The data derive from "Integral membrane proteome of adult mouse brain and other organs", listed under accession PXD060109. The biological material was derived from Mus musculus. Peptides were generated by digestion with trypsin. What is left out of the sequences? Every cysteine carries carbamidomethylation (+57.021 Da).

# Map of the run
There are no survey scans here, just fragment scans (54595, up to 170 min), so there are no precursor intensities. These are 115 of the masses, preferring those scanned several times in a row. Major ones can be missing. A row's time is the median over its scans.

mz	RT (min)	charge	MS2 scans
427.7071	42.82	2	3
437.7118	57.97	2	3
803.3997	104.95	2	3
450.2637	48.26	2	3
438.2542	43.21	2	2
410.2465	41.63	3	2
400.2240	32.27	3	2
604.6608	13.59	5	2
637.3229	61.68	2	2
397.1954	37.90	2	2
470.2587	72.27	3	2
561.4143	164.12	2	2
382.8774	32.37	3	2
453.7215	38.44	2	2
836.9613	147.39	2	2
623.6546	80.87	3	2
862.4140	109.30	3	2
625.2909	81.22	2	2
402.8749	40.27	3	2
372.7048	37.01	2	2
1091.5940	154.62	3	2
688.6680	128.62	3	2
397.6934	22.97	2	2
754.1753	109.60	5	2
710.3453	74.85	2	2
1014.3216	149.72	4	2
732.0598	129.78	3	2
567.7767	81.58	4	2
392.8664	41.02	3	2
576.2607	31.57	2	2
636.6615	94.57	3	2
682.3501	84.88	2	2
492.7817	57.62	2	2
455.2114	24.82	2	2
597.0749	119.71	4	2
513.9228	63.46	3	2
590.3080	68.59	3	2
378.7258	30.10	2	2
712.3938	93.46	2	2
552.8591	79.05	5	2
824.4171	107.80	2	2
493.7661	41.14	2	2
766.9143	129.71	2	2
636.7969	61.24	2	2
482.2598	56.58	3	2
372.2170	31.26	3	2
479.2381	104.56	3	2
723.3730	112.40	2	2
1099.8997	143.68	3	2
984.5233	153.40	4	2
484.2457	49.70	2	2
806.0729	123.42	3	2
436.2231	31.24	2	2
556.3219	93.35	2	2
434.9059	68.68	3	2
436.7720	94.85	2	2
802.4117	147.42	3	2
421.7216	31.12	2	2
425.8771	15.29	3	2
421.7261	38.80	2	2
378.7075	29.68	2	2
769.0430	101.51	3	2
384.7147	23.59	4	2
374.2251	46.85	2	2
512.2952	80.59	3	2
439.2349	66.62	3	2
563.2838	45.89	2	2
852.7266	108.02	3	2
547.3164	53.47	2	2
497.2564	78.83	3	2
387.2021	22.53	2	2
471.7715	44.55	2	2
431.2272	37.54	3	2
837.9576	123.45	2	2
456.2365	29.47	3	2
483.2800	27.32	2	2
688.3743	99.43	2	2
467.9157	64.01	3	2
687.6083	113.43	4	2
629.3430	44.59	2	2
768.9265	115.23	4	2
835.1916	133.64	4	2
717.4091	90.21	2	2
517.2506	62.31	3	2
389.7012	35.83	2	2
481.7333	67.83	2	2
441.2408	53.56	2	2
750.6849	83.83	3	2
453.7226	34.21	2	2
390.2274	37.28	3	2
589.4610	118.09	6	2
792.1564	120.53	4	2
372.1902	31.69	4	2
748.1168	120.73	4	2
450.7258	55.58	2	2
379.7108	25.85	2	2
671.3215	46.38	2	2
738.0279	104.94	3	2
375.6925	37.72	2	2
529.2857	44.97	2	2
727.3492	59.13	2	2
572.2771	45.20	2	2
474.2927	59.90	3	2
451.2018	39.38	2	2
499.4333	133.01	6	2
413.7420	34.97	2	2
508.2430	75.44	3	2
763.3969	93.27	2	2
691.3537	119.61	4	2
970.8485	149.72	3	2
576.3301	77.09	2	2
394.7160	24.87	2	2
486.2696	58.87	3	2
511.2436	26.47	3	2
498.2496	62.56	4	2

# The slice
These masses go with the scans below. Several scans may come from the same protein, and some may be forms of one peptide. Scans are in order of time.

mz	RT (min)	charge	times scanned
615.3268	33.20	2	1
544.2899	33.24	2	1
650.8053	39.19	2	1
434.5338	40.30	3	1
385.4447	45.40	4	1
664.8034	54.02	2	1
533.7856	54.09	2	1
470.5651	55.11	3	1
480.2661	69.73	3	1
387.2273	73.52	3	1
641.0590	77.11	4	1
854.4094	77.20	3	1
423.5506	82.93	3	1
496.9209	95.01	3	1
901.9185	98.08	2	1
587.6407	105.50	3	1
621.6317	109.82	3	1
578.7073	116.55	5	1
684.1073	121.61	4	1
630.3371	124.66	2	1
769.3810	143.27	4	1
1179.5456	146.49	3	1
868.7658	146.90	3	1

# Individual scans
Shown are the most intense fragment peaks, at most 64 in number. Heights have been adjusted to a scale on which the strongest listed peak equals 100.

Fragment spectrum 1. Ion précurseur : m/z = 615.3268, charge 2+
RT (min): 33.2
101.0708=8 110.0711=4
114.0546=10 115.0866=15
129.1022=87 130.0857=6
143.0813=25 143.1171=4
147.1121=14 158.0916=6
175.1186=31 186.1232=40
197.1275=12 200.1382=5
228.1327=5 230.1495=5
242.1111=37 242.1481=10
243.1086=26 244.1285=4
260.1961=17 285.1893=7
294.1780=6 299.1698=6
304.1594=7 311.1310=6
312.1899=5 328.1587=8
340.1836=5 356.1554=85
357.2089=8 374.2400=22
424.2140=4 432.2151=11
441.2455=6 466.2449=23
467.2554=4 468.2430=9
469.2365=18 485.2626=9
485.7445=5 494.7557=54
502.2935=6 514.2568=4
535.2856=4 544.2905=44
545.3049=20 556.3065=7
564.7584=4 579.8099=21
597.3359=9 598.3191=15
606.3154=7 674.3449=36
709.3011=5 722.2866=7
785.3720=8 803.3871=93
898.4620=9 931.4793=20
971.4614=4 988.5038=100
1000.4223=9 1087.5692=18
Proposed peptides: {"AAVGKEEIQER": "very strong"}
From: Spectrin alpha chain, erythrocytic 1 (Spta1, P08032)
Annotated peaks:
ion	m/z
y8	988.5038
y6	803.3871
y8++	494.7557
y9++	544.2905
int GK	186.1232
y5	674.3449
y1	175.1186
b2	143.0813
y7++	466.2449
y10++	579.8099
y4	545.3049
y7	931.4793
y9	1087.5692
a2	115.0866
y3	432.2151
b3	242.1481
y6-H2O	785.3720
imm. Q	101.0708
p-H2O++	606.3154
int VGK	285.1893
y2	304.1594
b6	556.3065
b4	299.1698
y1-NH3	158.0916
int AVG	228.1327
y8-H2O++	485.7445
y9-H2O++	535.2856

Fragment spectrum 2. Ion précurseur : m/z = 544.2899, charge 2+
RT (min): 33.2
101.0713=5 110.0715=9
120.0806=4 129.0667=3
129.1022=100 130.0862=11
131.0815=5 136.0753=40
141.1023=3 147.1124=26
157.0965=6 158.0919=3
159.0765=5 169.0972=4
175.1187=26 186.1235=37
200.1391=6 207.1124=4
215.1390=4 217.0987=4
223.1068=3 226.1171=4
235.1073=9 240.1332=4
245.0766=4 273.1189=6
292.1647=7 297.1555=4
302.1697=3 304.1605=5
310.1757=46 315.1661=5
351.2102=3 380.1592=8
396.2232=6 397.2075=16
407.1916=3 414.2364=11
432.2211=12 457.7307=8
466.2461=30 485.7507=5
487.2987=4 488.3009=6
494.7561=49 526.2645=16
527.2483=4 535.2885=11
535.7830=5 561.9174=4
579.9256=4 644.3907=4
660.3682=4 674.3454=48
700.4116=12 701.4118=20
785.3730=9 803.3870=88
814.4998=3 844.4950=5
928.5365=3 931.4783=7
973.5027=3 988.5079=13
Compared with scan 1, this peptide measures about 142.07 Da lighter. The peaks in common include that scan's y2, y3, y5, y6, y7, y7++, y8 and y8++. Moved by the same mass: scan 1's b4 to 157.0965 (b2 here), b6 to 414.2364 (b4 here).
Proposed peptides: {"VGKEEIQER": "very strong"}
From: Spectrin alpha chain, erythrocytic 1 (Spta1, P08032)
Annotated peaks:
ion	m/z
a2	129.1022
y6	803.3870
y8++	494.7561
y5	674.3454
int GK	186.1235
y7++	466.2461
y1	175.1187
b4-NH3	397.2075
y8	988.5079
y3	432.2211
p-H2O++	535.2885
b4	414.2364
y6-H2O	785.3730
y7-NH3++	457.7307
y7	931.4783
b4-H2O	396.2232
b2	157.0965
y8-H2O++	485.7507
p-NH3++	535.7830
int GKE	315.1661
y2	304.1605
imm. Q	101.0713
int GKE-H2O	297.1555
y1-NH3	158.0919

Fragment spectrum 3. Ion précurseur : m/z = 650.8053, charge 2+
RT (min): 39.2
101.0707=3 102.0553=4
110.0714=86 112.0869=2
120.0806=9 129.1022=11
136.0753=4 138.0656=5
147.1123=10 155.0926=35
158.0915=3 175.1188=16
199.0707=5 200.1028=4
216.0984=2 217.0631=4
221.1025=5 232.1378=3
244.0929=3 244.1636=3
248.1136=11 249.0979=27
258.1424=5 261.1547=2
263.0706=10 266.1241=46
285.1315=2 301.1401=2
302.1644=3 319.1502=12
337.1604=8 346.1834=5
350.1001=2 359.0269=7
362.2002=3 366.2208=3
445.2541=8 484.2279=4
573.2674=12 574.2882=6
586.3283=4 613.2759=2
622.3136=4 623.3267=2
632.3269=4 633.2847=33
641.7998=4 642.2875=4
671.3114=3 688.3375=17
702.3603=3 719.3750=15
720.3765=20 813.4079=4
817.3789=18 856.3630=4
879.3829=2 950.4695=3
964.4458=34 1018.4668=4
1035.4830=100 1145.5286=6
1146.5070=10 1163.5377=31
Proposed peptides: {"HQAFENEVNGR": "very strong"}
From: Spectrin alpha chain, erythrocytic 1 (Spta1, P08032)
Annotated peaks:
ion	m/z
y9	1035.4830
imm. H	110.0714
b2	266.1241
y8	964.4458
y10	1163.5377
b2-NH3	249.0979
y7	817.3789
y6	688.3375
y1	175.1188
b3-H2O	319.1502
y10-H2O++	573.2674
b2-H2O	248.1136
y10-NH3	1146.5070
imm. F	120.0806
y4	445.2541
b3	337.1604
y10-H2O	1145.5286
y5	574.2882
y3	346.1834
y9-NH3	1018.4668
b7	856.3630
imm. E	102.0553
p-NH3++	642.2875
p-H2O++	641.7998
b4	484.2279
int QA	200.1028
y6-NH3	671.3114
imm. Q	101.0707
int EN	244.0929
y2	232.1378
y1-NH3	158.0915
b5	613.2759
int EN-CO	216.0984
imm. R-NH3	112.0869

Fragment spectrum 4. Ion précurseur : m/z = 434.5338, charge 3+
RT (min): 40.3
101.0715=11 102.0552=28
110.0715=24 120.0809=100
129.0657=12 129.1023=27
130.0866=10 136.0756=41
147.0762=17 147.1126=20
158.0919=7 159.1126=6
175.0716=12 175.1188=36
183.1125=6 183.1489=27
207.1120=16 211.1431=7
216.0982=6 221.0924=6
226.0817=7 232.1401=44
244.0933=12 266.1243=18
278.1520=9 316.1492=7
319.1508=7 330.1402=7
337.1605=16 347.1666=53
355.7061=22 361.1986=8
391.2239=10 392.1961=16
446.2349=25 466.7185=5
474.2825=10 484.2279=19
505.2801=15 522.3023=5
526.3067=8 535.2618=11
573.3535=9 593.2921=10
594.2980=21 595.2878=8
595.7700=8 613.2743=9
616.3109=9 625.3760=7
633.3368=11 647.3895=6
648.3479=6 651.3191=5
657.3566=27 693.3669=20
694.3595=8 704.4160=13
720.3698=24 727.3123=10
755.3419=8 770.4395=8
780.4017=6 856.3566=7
Against scan 3, the neutral mass is about 0.98 Da heavier. Shared peaks include scan 3's b2, b3, b4, b5, b7, y1 and y2. Moved by the same mass: scan 3's y3 to 347.1666, y4 to 446.2349.
Proposed peptides: {"HQAFENEVN(deam)GR": "very strong"}
From: Spectrin alpha chain, erythrocytic 1 (Spta1, P08032)
Annotated peaks:
ion	m/z
imm. F	120.0809
y3	347.1666
y2	232.1401
y1	175.1188
imm. E	102.0552
y4	446.2349
imm. H	110.0715
b4	484.2279
b2	266.1243
b3	337.1605
imm. Q	101.0715
b6	727.3123
b5	613.2743
y1-NH3	158.0919
b7	856.3566
y3-NH3	330.1402
b3-H2O	319.1508

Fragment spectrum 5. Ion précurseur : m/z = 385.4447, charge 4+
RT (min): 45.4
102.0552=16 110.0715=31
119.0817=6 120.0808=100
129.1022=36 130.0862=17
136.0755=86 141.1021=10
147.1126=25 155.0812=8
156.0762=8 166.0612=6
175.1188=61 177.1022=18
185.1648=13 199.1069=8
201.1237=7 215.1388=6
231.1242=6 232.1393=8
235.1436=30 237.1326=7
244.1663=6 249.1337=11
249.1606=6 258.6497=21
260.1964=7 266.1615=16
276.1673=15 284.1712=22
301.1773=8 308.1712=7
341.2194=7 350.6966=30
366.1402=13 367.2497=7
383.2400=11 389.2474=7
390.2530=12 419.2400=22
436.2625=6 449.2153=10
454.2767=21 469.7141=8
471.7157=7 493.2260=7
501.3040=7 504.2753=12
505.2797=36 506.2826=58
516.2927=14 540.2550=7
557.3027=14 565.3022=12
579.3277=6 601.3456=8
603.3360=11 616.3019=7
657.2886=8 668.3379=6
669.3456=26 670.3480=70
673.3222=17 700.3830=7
Proposed peptides: {"KHEALEN(deam)DFAVHK": "strong"}
From: Spectrin alpha chain, erythrocytic 1 (Spta1, P08032)
Annotated peaks:
ion	m/z
imm. F	120.0808
y1-H2O	129.1022
imm. H	110.0715
y1	147.1126
y2	284.1712
y4	454.2767
y1-NH3	130.0862
imm. E	102.0552
b2	266.1615
y3	383.2400
b2-NH3	249.1337
b4-NH3	449.2153
y5	601.3456
y5++	301.1773
b8++	469.7141
y8-H2O++	471.7157
int AVH	308.1712
b5	579.3277

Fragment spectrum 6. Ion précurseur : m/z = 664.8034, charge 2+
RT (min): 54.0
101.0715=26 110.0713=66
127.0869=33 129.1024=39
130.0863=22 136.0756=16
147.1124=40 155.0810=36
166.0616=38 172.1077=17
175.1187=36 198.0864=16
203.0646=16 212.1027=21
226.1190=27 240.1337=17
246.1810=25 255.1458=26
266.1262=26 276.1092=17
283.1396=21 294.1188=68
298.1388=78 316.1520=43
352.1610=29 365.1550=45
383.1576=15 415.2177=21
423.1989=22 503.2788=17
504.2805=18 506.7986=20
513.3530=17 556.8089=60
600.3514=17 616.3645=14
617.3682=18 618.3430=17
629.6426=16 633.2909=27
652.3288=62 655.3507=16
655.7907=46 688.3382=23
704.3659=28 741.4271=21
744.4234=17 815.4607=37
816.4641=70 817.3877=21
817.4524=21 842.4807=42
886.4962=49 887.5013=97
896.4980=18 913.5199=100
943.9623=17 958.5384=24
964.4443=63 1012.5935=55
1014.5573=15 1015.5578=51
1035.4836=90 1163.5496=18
Against scan 3, this peptide measures about 28.00 Da heavier. Recurring here: scan 3's y1, y6, y7, y8, y9 and y10. Moved by the same mass: that scan's b2 to 294.1188, b3 to 365.1550.
Proposed peptides: {"(fo)-HQAFENEVNGR": "strong"}
From: Spectrin alpha chain, erythrocytic 1 (Spta1, P08032)
Annotated peaks:
ion	m/z
y9	1035.4836
b2	294.1188
imm. H	110.0713
y8	964.4443
p-H2O++	655.7907
b3	365.1550
b1	166.0616
y1	175.1187
imm. Q	101.0715
a2	266.1262
y6	688.3382
y7	817.3877
y10	1163.5496
b2-H2O	276.1092

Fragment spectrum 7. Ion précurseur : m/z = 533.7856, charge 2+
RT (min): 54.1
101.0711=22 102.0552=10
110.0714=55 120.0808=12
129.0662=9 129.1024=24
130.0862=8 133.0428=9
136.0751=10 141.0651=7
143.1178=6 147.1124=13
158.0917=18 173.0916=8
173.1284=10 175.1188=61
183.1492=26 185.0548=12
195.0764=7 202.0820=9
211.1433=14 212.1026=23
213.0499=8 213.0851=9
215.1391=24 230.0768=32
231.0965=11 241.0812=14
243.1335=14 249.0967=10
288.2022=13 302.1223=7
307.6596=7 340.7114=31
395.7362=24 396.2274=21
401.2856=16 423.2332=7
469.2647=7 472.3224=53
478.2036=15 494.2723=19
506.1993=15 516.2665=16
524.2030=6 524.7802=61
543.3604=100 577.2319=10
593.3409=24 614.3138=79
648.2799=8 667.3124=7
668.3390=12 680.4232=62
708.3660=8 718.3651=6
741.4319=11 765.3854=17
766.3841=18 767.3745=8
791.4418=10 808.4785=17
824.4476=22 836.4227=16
Proposed peptides: {"EEQHAALLR": "very strong"}
From: Spectrin alpha chain, erythrocytic 1 (Spta1, P08032)
Annotated peaks:
ion	m/z
y5	543.3604
y6	680.4232
p-H2O++	524.7802
y1	175.1188
imm. H	110.0714
y4	472.3224
y6++	340.7114
imm. Q	101.0711
y7-NH3++	396.2274
y1-NH3	158.0917
y7	808.4785
y3	401.2856
b4-H2O	506.1993
b2-H2O	241.0812
y2	288.2022
a2	231.0965
a1	102.0552
y7-NH3	791.4418
b5-H2O	577.2319
b6-H2O	648.2799
y8++	469.2647
b4	524.2030

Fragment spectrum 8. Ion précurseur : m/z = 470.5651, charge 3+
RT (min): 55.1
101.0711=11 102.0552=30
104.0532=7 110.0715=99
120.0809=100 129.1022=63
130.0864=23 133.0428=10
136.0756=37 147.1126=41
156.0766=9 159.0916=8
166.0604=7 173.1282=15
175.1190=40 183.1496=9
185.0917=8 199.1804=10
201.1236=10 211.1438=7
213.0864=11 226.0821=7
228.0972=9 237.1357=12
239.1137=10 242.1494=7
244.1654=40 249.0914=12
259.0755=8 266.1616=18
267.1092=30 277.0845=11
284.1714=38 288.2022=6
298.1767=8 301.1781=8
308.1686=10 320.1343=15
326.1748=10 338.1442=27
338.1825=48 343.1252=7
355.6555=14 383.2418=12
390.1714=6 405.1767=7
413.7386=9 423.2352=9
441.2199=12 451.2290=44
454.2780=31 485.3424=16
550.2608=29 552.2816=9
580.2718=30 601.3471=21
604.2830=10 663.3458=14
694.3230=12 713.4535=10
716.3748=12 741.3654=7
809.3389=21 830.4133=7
Against scan 5, the neutral mass is about 129.08 Da lighter. Recurring here: that scan's y1, y2, y3, y4, y5 and y5++. Shifted by that mass, divided by the ion's charge: scan 5's b8++ to 405.1767 (b7++ here).
Proposed peptides: {"HEALENDFAVHK": "very strong"}
From: Spectrin alpha chain, erythrocytic 1 (Spta1, P08032)
Annotated peaks:
ion	m/z
imm. F	120.0809
imm. H	110.0715
y1-H2O	129.1022
b4	451.2290
y1	147.1126
y2	284.1714
y4	454.2780
imm. E	102.0552
b2	267.1092
b5	580.2718
b3	338.1442
y1-NH3	130.0864
b7	809.3389
y5	601.3471
y2-H2O	266.1616
b3-H2O	320.1343
b6	694.3230
y6	716.3748
y3	383.2418
int VH	237.1357
a2	239.1137
a4	423.2352
a5	552.2816
y5++	301.1781
y7	830.4133
b7++	405.1767

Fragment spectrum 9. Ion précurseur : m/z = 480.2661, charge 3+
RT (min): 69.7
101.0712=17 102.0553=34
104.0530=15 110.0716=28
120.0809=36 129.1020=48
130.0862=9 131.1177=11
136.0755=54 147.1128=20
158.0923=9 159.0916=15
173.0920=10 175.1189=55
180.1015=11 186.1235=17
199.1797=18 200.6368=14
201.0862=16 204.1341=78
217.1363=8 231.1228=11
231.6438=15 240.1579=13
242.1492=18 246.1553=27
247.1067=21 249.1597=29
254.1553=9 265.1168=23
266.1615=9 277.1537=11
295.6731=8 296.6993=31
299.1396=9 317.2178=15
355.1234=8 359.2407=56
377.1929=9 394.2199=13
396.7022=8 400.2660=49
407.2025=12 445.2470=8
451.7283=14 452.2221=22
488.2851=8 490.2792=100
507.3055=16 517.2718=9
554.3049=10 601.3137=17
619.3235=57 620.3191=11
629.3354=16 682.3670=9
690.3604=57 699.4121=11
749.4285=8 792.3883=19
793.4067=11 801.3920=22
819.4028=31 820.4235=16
Proposed peptides: {"KHQLLEAEMLAR": "very strong"}
From: Spectrin alpha chain, erythrocytic 1 (Spta1, P08032)
Annotated peaks:
ion	m/z
y4	490.2792
y5	619.3235
y6	690.3604
y3	359.2407
y1	175.1189
imm. E	102.0553
y7	819.4028
imm. H	110.0716
y2	246.1553
y7-H2O	801.3920
imm. Q	101.0712
y5-H2O	601.3137
b4	507.3055
imm. M	104.0530
b3	394.2199
b2	266.1615
b3-NH3	377.1929
y1-NH3	158.0923
b4++	254.1553
b6	749.4285

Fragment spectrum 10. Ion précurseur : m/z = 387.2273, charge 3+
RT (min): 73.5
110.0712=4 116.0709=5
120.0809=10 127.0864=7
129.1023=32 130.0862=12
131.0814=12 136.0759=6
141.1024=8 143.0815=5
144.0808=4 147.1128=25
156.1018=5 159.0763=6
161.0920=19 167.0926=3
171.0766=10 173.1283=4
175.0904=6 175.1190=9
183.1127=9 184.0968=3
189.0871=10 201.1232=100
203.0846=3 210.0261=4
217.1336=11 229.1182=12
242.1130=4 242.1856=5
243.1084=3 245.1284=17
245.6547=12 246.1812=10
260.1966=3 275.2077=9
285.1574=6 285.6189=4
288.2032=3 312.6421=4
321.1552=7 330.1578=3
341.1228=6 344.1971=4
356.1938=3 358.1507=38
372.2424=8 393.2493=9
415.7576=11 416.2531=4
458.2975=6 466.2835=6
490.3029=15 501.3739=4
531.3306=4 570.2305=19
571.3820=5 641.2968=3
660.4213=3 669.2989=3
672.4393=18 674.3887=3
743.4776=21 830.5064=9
Proposed peptides: {"DLTSAGNLLKK": "very strong"}
From: Spectrin alpha chain, erythrocytic 1 (Spta1, P08032)
Annotated peaks:
ion	m/z
a2	201.1232
y1-H2O	129.1023
y1	147.1128
y7	743.4776
y6	672.4393
b2	229.1182
y1-NH3	130.0862
y8++	415.7576
y2	275.2077
y8	830.5064
y7++	372.2424
y9++	466.2835
int GNL	285.1574
y4	501.3739
int AGN	243.1084
int AGNL	356.1938

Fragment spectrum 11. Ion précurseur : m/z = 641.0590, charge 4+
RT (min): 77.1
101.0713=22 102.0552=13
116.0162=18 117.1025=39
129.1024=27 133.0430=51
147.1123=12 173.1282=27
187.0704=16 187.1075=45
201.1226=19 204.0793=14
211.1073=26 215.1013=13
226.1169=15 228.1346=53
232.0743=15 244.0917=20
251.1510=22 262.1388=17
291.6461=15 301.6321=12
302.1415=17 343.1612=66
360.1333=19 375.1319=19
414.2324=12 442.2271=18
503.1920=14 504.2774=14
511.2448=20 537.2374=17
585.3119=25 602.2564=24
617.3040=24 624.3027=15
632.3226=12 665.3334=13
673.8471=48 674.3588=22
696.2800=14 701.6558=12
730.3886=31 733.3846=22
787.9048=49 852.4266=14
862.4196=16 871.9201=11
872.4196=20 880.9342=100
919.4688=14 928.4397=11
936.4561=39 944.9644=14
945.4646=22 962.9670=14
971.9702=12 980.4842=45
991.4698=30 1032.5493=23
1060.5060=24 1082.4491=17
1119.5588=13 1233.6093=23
Proposed peptides: {"VQDVCAQGEDILNKEETQNKDK": "very strong"}
From: Spectrin alpha chain, erythrocytic 1 (Spta1, P08032)
Annotated peaks:
ion	m/z
y15++	880.9342
b3	343.1612
b2	228.1346
imm. C(cam)	133.0430
y13++	787.9048
y11++	673.8471
y17++	980.4842
y3-NH3++	187.1075
y16-NH3++	936.4561
y12++	730.3886
y8	991.4698
y1-H2O	129.1024
b2-NH3	211.1073
y10++	617.3040
y18++	1060.5060
b5	602.2564
y10	1233.6093
y16++ isotope	945.4646
imm. Q	101.0713
y6	733.3846
int QD	244.0917
y15-NH3++	872.4196
int CAQ	360.1333
int DVC	375.1319
b4	442.2271
y2	262.1388
int GE	187.0704
y7	862.4196
int CA	232.0743
int CA-CO	204.0793
y16++	944.9644
int QDVC	503.1920
y14++	852.4266
y4	504.2774
imm. E	102.0552
int DV	215.1013
y11-NH3++	665.3334
y9	1119.5588
a4	414.2324
y17-NH3++	971.9702
y1	147.1123
y15-H2O++	871.9201

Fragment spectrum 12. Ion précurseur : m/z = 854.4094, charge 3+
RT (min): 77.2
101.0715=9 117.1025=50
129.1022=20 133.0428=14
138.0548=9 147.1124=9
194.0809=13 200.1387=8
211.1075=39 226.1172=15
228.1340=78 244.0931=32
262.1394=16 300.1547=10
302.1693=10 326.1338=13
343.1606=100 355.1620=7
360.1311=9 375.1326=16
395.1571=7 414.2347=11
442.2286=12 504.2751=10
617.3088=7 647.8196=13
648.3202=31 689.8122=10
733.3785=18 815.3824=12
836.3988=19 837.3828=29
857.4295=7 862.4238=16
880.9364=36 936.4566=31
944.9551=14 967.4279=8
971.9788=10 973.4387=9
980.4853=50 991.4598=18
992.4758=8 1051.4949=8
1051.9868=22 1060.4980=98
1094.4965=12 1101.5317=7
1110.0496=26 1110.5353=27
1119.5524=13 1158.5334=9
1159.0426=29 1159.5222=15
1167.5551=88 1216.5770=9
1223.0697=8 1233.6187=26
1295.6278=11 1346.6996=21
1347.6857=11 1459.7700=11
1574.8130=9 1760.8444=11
Same neutral mass as scan 11, at another charge and at about the same time. The peaks in common include that scan's y8, y9, y10, y10++, y15++, y16++, y17++ and y18++.
Proposed peptides: {"VQDVCAQGEDILNKEETQNKDK": "very strong"}
From: Spectrin alpha chain, erythrocytic 1 (Spta1, P08032)
Annotated peaks:
ion	m/z
b3	343.1606
y18++	1060.4980
y20++	1167.5551
b2	228.1340
y17++	980.4853
b2-NH3	211.1075
y15++	880.9364
int QD	244.0931
y16-NH3++	936.4566
y20-NH3++	1159.0426
y19++	1110.0496
y10	1233.6187
y18-NH3++	1051.9868
y11	1346.6996
y1-H2O	129.1022
y6	733.3785
y8	991.4598
int DVC	375.1326
y7	862.4238
y2	262.1394
imm. C(cam)	133.0428
y16++	944.9551
b3-NH3	326.1338
y9	1119.5524
b4	442.2286
y15	1760.8444
y12	1459.7700
a4	414.2347
y4	504.2751
y17-NH3++	971.9788
y10-NH3	1216.5770
int CAQ	360.1311
y1	147.1124
y13	1574.8130
imm. Q	101.0715
y20-H2O++	1158.5334
y21-NH3++	1223.0697
y18-H2O++	1051.4949
a2	200.1387
y9-H2O	1101.5317
y10++	617.3088

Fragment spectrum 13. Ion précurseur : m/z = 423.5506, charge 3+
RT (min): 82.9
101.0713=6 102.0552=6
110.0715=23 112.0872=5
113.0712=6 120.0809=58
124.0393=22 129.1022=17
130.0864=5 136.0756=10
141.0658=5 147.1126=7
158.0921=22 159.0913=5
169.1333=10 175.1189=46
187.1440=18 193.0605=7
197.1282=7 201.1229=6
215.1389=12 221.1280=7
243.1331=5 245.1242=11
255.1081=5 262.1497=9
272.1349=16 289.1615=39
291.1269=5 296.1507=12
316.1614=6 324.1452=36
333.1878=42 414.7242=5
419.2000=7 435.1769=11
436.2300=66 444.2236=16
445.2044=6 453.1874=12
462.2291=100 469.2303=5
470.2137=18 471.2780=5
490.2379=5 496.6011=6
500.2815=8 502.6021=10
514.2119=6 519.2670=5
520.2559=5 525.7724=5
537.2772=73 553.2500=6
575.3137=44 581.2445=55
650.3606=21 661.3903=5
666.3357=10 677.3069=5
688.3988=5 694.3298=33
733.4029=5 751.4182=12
Proposed peptides: {"HWEQLLEASR": "very strong"}
From: Spectrin alpha chain, erythrocytic 1 (Spta1, P08032)
Annotated peaks:
ion	m/z
y4	462.2291
b4	581.2445
y1	175.1189
y5	575.3137
y3	333.1878
b2	324.1452
b5	694.3298
imm. H	110.0715
y1-NH3	158.0921
y4-H2O	444.2236
a2	296.1507
b3	453.1874
int LE-CO	215.1389
b3-H2O	435.1769
y2-NH3	245.1242
a5	666.3357
y2	262.1497
imm. E	102.0552
imm. Q	101.0713
a4	553.2500
y4-NH3	445.2044
y3-NH3	316.1614
b5-NH3	677.3069
imm. R-NH3	112.0872
int LE	243.1331
imm. W	159.0913
b4++	291.1269
y6	688.3988

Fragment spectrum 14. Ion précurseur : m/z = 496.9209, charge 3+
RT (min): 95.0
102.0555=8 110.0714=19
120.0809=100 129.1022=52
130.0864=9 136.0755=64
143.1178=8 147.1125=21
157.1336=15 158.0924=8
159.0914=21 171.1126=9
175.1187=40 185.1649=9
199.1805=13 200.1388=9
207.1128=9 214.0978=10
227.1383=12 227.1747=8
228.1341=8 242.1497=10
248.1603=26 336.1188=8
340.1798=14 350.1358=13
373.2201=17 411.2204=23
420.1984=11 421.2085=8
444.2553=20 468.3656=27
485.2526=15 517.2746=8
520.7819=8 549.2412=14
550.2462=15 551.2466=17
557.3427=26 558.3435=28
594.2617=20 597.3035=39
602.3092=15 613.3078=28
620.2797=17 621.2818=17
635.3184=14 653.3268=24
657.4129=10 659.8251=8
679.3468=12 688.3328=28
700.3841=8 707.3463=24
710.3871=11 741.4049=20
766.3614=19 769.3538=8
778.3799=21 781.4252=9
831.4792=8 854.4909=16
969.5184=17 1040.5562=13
Proposed peptides: {"LGDYADLKQFYR": "very strong"}
From: Spectrin alpha chain, erythrocytic 1 (Spta1, P08032)
Annotated peaks:
ion	m/z
imm. F	120.0809
imm. Y	136.0755
y1	175.1187
y4	613.3078
y11++	688.3328
y5	741.4049
y7	969.5184
y6	854.4909
y3	485.2526
y9++	602.3092
int DYA	350.1358
y8	1040.5562
b2	171.1126
a2	143.1178
y8++	520.7819
int GDY	336.1188
y1-NH3	158.0924
y10++	659.8251
Probable co-eluting peptide: KQYPISLVLAPTR [z=3] - y3 373.2201, y4 444.2553, b4 517.2746, y5 557.3427

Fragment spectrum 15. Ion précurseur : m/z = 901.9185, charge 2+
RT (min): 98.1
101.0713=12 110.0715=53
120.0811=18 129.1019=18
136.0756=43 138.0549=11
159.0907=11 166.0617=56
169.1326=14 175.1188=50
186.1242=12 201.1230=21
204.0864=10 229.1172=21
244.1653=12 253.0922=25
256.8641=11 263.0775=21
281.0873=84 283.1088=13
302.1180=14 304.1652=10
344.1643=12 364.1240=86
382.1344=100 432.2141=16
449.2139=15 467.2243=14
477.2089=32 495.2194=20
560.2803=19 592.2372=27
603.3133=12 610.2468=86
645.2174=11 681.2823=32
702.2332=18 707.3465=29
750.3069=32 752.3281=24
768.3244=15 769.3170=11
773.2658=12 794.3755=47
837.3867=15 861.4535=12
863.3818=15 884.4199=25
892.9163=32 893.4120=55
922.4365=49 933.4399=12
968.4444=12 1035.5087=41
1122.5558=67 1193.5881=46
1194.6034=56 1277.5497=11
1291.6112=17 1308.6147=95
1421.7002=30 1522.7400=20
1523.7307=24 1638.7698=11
Proposed peptides: {"(fo)-HDTLDASLQSFQQER": "strong"}
From: Spectrin alpha chain, erythrocytic 1 (Spta1, P08032)
Annotated peaks:
ion	m/z
b3	382.1344
y11	1308.6147
b5	610.2468
b3-H2O	364.1240
b2	281.0873
y9	1122.5558
b1	166.0617
p-NH3++	893.4120
imm. H	110.0715
y1	175.1188
y7	922.4365
y6	794.3755
y10	1193.5881
y8	1035.5087
b7-H2O	750.3069
b4-H2O	477.2089
b6	681.2823
p-H2O++	892.9163
y12	1421.7002
y5	707.3465
b5-H2O	592.2372
a2	253.0922
y13 isotope	1523.7307
int SL	201.1230
b2-H2O	263.0775
int LD	229.1172
b4	495.2194
y13	1522.7400
y4	560.2803
imm. F	120.0811
y3	432.2141
b8-H2O	863.3818
b7	768.3244
a4	467.2243
imm. Q	101.0713
y2	304.1652

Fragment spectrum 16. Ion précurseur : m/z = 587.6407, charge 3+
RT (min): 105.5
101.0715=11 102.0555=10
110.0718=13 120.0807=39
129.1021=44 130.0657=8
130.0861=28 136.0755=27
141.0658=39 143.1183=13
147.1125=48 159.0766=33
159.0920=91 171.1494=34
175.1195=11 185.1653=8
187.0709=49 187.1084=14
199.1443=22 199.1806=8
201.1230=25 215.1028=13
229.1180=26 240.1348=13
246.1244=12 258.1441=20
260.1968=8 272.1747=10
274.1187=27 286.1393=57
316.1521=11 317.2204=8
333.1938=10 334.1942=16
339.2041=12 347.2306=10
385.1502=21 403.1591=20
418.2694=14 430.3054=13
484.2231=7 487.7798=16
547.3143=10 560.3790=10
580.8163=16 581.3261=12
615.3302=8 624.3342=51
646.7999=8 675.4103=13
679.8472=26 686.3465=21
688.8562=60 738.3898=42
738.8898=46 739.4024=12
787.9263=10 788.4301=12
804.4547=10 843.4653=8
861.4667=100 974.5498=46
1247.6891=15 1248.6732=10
Proposed peptides: {"ADVVESWIGEKEASLK": "very strong"}
From: Spectrin alpha chain, erythrocytic 1 (Spta1, P08032)
Annotated peaks:
ion	m/z
y8	861.4667
imm. W	159.0920
y12++	688.8562
b3	286.1393
y11++	624.3342
b2	187.0709
y1	147.1125
y13++ isotope	738.8898
y9	974.5498
y1-H2O	129.1021
y13++	738.3898
int VV-CO	171.1494
a2	159.0766
y1-NH3	130.0861
int SW	274.1187
y12-H2O++	679.8472
int VE	229.1180
y4-NH3++	201.1230
int VV	199.1443
int ESW-H2O	385.1502
a3	258.1441
int ESW	403.1591
y10++	580.8163
y9++	487.7798
y4	418.2694
int DV-CO	187.1084
int DV	215.1028
y6	675.4103
int SW-CO	246.1244
y14++ isotope	788.4301
int VES	316.1521
y14++	787.9263
y3	347.2306
y7	804.4547
imm. E	102.0555
y5	547.3143
y8-H2O	843.4653
y2	260.1968
y11-H2O++	615.3302

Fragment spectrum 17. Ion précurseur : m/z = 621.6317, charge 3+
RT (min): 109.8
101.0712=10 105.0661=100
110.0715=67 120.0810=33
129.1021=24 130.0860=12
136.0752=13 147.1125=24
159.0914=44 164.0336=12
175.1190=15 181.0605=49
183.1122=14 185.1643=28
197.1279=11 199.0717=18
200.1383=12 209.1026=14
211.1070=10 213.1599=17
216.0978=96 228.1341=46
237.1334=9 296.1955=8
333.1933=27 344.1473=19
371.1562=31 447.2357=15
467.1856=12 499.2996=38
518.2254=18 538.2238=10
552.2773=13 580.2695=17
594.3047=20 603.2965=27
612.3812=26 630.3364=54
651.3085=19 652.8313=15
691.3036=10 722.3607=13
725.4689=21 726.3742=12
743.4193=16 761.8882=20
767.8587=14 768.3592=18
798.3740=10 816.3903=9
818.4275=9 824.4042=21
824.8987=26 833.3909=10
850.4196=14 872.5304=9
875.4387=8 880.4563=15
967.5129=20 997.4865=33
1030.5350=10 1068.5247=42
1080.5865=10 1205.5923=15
Proposed peptides: {"SQLDDVHAFQQFNWK": "very strong"}
From: Spectrin alpha chain, erythrocytic 1 (Spta1, P08032)
Annotated peaks:
ion	m/z
b2	216.0978
imm. H	110.0715
imm. W	159.0914
y8	1068.5247
y7	997.4865
imm. F	120.0810
y9++	603.2965
y2	333.1933
y13++ isotope	824.8987
y1-H2O	129.1021
y1	147.1125
y13++	824.4042
y4	594.3047
int LDD	344.1473
y12++ isotope	768.3592
b2-NH3	199.0717
y3	447.2357
y10++	652.8313
y9	1205.5923
y12++	767.8587
y6	850.4196
y5	722.3607
y1-NH3	130.0860
int DDVH	467.1856
imm. Q	101.0712
y6-NH3	833.3909

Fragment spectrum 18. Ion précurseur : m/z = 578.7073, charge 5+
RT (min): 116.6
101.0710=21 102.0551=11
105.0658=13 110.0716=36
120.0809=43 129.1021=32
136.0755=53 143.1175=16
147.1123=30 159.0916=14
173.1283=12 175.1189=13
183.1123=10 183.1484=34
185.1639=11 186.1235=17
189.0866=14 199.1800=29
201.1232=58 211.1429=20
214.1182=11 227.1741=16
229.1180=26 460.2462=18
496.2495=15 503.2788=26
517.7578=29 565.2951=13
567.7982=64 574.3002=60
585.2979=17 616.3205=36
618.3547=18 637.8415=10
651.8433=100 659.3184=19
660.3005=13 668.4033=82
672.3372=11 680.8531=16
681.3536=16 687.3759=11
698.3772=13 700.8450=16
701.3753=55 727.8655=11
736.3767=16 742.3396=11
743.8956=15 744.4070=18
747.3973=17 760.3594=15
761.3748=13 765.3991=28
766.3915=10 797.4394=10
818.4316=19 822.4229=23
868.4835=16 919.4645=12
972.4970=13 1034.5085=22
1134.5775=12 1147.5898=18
Proposed peptides: {"RLEGELVAHEPAVQNVLDTAESLRDK": "very strong"}
From: Spectrin alpha chain, erythrocytic 1 (Spta1, P08032)
Annotated peaks:
ion	m/z
b12++	651.8433
b10++	567.7982
y10++	574.3002
int SL	201.1232
b13++	701.3753
b11++	616.3205
imm. H	110.0716
y1-H2O	129.1021
y1	147.1123
y9++	517.7578
b14++	765.3991
b9++	503.2788
int LD	229.1180
b15++	822.4229
y9	1034.5085
imm. Q	101.0710
y7	818.4316
y8++	460.2462
y5	618.3547
y10	1147.5898
y6	747.3973
b5	585.2979
int NV-CO	186.1235
y13-NH3++	736.3767
b6-NH3	681.3536
b8	868.4835
y12++	680.8531
y10-H2O++	565.2951
b6	698.3772
b10	1134.5775
int SL-CO	173.1283
imm. E	102.0551
y12-NH3++	672.3372
int NV	214.1182
b7	797.4394
int SL-H2O	183.1123

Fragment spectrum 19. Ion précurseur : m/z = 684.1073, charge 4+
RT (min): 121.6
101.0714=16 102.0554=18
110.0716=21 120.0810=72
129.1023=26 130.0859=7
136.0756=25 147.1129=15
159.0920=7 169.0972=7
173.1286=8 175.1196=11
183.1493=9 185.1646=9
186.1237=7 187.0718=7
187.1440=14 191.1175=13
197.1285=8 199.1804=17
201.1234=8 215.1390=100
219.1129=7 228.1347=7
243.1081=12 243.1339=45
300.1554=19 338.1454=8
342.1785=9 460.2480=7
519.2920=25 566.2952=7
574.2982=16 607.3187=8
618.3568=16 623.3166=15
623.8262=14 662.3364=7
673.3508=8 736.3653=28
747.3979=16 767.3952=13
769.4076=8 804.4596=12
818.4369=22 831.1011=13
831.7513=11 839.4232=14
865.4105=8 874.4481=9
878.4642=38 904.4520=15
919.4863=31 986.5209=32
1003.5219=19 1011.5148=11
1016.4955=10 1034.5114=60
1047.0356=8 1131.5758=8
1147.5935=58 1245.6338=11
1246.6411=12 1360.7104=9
Against scan 18, this peptide measures about 156.10 Da lighter. Shared peaks include scan 18's y1, y5, y6, y7, y8++, y9, y10 and y10++.
Proposed peptides: {"LEGELVAHEPAVQNVLDTAESLRDK": "very strong"}
From: Spectrin alpha chain, erythrocytic 1 (Spta1, P08032)
Annotated peaks:
ion	m/z
a2	215.1390
y9	1034.5114
y10	1147.5935
b2	243.1339
y16++	878.4642
y8	919.4863
y13-NH3++	736.3653
y1-H2O	129.1023
y7	818.4369
imm. H	110.0716
b3	300.1554
imm. E	102.0554
imm. Q	101.0714
y5	618.3568
y10++	574.2982
y6	747.3979
y1	147.1129
y23+++	831.1011
b12 isotope	1246.6411
int QN	243.1081
y18++	1011.5148
b12	1245.6338
y9-H2O	1016.4955
y12	1360.7104
int VQN	342.1785
int AHE	338.1454
int SL-CO	173.1286
y19++	1047.0356
int SL	201.1234
int PA	169.0972
int VQ	228.1347
int EG	187.0718
y1-NH3	130.0859
y8++	460.2480

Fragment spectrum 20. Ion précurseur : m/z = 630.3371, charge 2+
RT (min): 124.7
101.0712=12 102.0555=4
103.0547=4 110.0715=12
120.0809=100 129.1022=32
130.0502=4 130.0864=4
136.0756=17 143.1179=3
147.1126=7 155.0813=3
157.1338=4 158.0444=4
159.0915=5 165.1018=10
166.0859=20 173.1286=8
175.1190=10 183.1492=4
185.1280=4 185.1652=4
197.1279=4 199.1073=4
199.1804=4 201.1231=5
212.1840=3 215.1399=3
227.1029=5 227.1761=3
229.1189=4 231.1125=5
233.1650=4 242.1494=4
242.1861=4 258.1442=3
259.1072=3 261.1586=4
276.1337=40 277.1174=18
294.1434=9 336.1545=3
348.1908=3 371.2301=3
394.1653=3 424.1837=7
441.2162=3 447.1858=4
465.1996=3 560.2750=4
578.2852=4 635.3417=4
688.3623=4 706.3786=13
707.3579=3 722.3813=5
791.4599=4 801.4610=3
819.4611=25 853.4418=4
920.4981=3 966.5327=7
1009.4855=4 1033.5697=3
Proposed peptides: {"LKETYALFQF": "very strong"}
From: Spectrin alpha chain, erythrocytic 1 (Spta1, P08032)
Annotated peaks:
ion	m/z
imm. F	120.0809
y2-H2O	276.1337
b7	819.4611
y1	166.0859
y2-NH3	277.1174
imm. Y	136.0756
b6	706.3786
imm. Q	101.0712
y2	294.1434
y3-NH3	424.1837
b8	966.5327
b2	242.1861
imm. E	102.0555
int LF-CO	233.1650
b6-H2O	688.3623
int AL	185.1280
b5	635.3417
int AL-CO	157.1338
int LF	261.1586
b3	371.2301
int ETYA	465.1996
int KE	258.1442
int YAL	348.1908
b7-H2O	801.4610
y3	441.2162
int TYA	336.1545

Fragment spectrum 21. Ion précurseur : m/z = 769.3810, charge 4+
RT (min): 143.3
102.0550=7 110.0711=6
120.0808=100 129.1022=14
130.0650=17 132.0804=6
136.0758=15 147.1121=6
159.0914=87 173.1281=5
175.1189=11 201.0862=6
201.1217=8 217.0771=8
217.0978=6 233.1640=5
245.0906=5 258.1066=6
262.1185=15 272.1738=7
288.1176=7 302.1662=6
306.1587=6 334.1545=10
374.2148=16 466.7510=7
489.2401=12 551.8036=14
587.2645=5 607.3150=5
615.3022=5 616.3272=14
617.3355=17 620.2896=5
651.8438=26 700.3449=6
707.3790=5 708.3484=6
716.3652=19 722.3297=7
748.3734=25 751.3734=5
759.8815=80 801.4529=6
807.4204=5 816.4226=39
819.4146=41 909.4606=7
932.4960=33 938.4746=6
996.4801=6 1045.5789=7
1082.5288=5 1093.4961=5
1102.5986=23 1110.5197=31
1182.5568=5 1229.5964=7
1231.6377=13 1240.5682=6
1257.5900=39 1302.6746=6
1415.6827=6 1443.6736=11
Proposed peptides: {"FNTSIRDFEFWLSEAEGLLAMKDQAR": "very strong"}
From: Spectrin alpha chain, erythrocytic 1 (Spta1, P08032)
Annotated peaks:
ion	m/z
imm. F	120.0808
imm. W	159.0914
y14++	759.8815
y7	819.4146
b10	1257.5900
y15++	816.4226
y8	932.4960
b9	1110.5197
y12++	651.8438
y6	748.3734
y10	1102.5986
y13++	716.3652
y5	617.3355
y3	374.2148
b2	262.1185
y11++	616.3272
y10++	551.8036
y11	1231.6377
y4	489.2401
b11	1443.6736
y1	175.1189
int FW	334.1545
int SI	201.1217
y8++	466.7510
y9	1045.5789
int SEA	288.1176
y16++	909.4606
b21++	1229.5964
b11++	722.3297
imm. E	102.0550
b10-NH3	1240.5682
y24+++	938.4746
int EA	201.0862
int AEG	258.1066
y12	1302.6746
int FW-CO	306.1587
y14-NH3++	751.3734
b2-NH3	245.0906
y15-H2O++	807.4204
b9-NH3	1093.4961
b10-H2O++	620.2896
y11-H2O++	607.3150
a9	1082.5288
int SI-CO	173.1281

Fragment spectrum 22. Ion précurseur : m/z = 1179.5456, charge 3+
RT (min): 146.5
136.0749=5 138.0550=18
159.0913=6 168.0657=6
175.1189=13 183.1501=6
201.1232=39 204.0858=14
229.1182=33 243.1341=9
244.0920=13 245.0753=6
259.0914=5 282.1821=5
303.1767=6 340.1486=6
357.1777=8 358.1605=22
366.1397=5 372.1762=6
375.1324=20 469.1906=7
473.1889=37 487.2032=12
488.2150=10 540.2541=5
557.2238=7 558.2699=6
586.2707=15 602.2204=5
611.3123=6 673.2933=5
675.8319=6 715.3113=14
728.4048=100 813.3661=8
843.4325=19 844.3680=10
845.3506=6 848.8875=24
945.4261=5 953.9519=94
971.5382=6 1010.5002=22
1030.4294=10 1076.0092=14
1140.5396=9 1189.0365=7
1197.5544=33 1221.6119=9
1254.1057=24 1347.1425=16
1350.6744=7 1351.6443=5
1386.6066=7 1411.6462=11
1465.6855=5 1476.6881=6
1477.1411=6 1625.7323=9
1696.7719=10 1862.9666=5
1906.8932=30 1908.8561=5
Proposed peptides: {"DLEDLEEWINEMLPIACDESYKDPTNIQR": "very strong"}
From: Spectrin alpha chain, erythrocytic 1 (Spta1, P08032)
Annotated peaks:
ion	m/z
y6	728.4048
y16++	953.9519
a2	201.1232
b4	473.1889
y20++	1197.5544
b2	229.1182
y16	1906.8932
y21++	1254.1057
y14++	848.8875
y17++	1010.5002
b3	358.1605
int NEM	375.1324
y7	843.4325
y22++	1347.1425
b5	586.2707
y18++	1076.0092
b6	715.3113
int NE	244.0920
y1	175.1189
int EDLE	487.2032
y23++	1411.6462
b8	1030.4294
b7	844.3680
y14	1696.7719
int INEM	488.2150
y13	1625.7323
int LE	243.1341
y10	1221.6119
y19++	1140.5396
int INE	357.1777
y13++	813.3661
y20-NH3++	1189.0365
y11	1350.6744
b11	1386.6066
y10++	611.3123
b3-H2O	340.1486
y2	303.1767
y8	971.5382
y11++	675.8319
imm. W	159.0913
int LEE	372.1762
int ED	245.0753
imm. Y	136.0749
int EE	259.0914
y12	1465.6855
y16-NH3++	945.4261
int PIA	282.1821

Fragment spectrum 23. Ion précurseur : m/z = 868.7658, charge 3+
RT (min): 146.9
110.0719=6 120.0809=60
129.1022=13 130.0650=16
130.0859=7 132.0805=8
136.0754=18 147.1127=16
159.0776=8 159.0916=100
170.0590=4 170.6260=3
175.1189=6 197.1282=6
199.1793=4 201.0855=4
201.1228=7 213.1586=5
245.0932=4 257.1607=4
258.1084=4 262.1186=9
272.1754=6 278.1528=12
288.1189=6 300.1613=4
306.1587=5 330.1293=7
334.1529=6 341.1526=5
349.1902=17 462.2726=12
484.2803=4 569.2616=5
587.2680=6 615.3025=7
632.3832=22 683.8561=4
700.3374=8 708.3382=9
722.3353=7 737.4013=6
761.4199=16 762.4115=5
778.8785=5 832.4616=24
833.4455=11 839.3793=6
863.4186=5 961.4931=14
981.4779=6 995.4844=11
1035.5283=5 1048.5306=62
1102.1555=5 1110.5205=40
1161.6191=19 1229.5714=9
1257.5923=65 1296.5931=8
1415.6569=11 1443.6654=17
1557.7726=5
Against scan 21, the neutral mass is about 470.22 Da lighter. Shared peaks include that scan's b2, b9, b10, b11 and b11++. Shifted by that mass: scan 21's y5 to 147.1127 (y1 here), y6 to 278.1528 (y2 here), y7 to 349.1902 (y3 here), y8 to 462.2726 (y4 here), y10 to 632.3832 (y6 here).
Proposed peptides: {"FNTSIRDFEFWLSEAEGLLAMK": "very strong"}
From: Spectrin alpha chain, erythrocytic 1 (Spta1, P08032)
Annotated peaks:
ion	m/z
imm. W	159.0916
b10	1257.5923
y10	1048.5306
imm. F	120.0809
b9	1110.5205
y8	832.4616
y6	632.3832
y11	1161.6191
y3	349.1902
b11	1443.6654
y7	761.4199
y1	147.1127
y9	961.4931
y1-H2O	129.1022
y4	462.2726
y2	278.1528
b2	262.1186
int SI	201.1228
int EAE	330.1293
y1-NH3	130.0859
b11++	722.3353
int SEA	288.1189
int FW	334.1529
b8	981.4779
b12++	778.8785
int FW-CO	306.1587
int AEG	258.1084
b2-NH3	245.0932
int EA	201.0855

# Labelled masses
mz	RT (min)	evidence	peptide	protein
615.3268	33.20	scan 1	AAVGKEEIQER	Spta1
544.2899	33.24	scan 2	VGKEEIQER	Spta1
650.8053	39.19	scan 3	HQAFENEVNGR	Spta1
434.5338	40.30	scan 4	HQAFENEVN(deam)GR	Spta1
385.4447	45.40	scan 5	KHEALEN(deam)DFAVHK	Spta1
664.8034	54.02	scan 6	(fo)-HQAFENEVNGR	Spta1
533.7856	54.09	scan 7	EEQHAALLR	Spta1
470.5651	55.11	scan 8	HEALENDFAVHK	Spta1
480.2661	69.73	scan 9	KHQLLEAEMLAR	Spta1
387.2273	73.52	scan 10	DLTSAGNLLKK	Spta1
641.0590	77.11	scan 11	VQDVCAQGEDILNKEETQNKDK	Spta1
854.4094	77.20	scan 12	VQDVCAQGEDILNKEETQNKDK	Spta1
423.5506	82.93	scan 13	HWEQLLEASR	Spta1
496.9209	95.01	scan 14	LGDYADLKQFYR	Spta1
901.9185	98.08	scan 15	(fo)-HDTLDASLQSFQQER	Spta1
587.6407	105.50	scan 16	ADVVESWIGEKEASLK	Spta1
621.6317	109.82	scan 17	SQLDDVHAFQQFNWK	Spta1
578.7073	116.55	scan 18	RLEGELVAHEPAVQNVLDTAESLRDK	Spta1
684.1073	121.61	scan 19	LEGELVAHEPAVQNVLDTAESLRDK	Spta1
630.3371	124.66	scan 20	LKETYALFQF	Spta1
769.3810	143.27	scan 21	FNTSIRDFEFWLSEAEGLLAMKDQAR	Spta1
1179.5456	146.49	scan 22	DLEDLEEWINEMLPIACDESYKDPTNIQR	Spta1
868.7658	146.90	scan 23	FNTSIRDFEFWLSEAEGLLAMK	Spta1

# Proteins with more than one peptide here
- Scans 1, 2, 3, 4, 5, 6, 7, 8, 9, 10, 11, 12, 13, 14, 15, 16, 17, 18, 19, 20, 21, 22 and 23: 20 peptides of Spectrin alpha chain, erythrocytic 1 (Spta1, P08032). These scans cover residues 1494-1534, 1539-1549, 1610-1657, 1707-1716, 1755-1791, 1858-1870, 1873-1894, 1918-1948, 1966-1980 and 2003-2021 of its 2415 residues.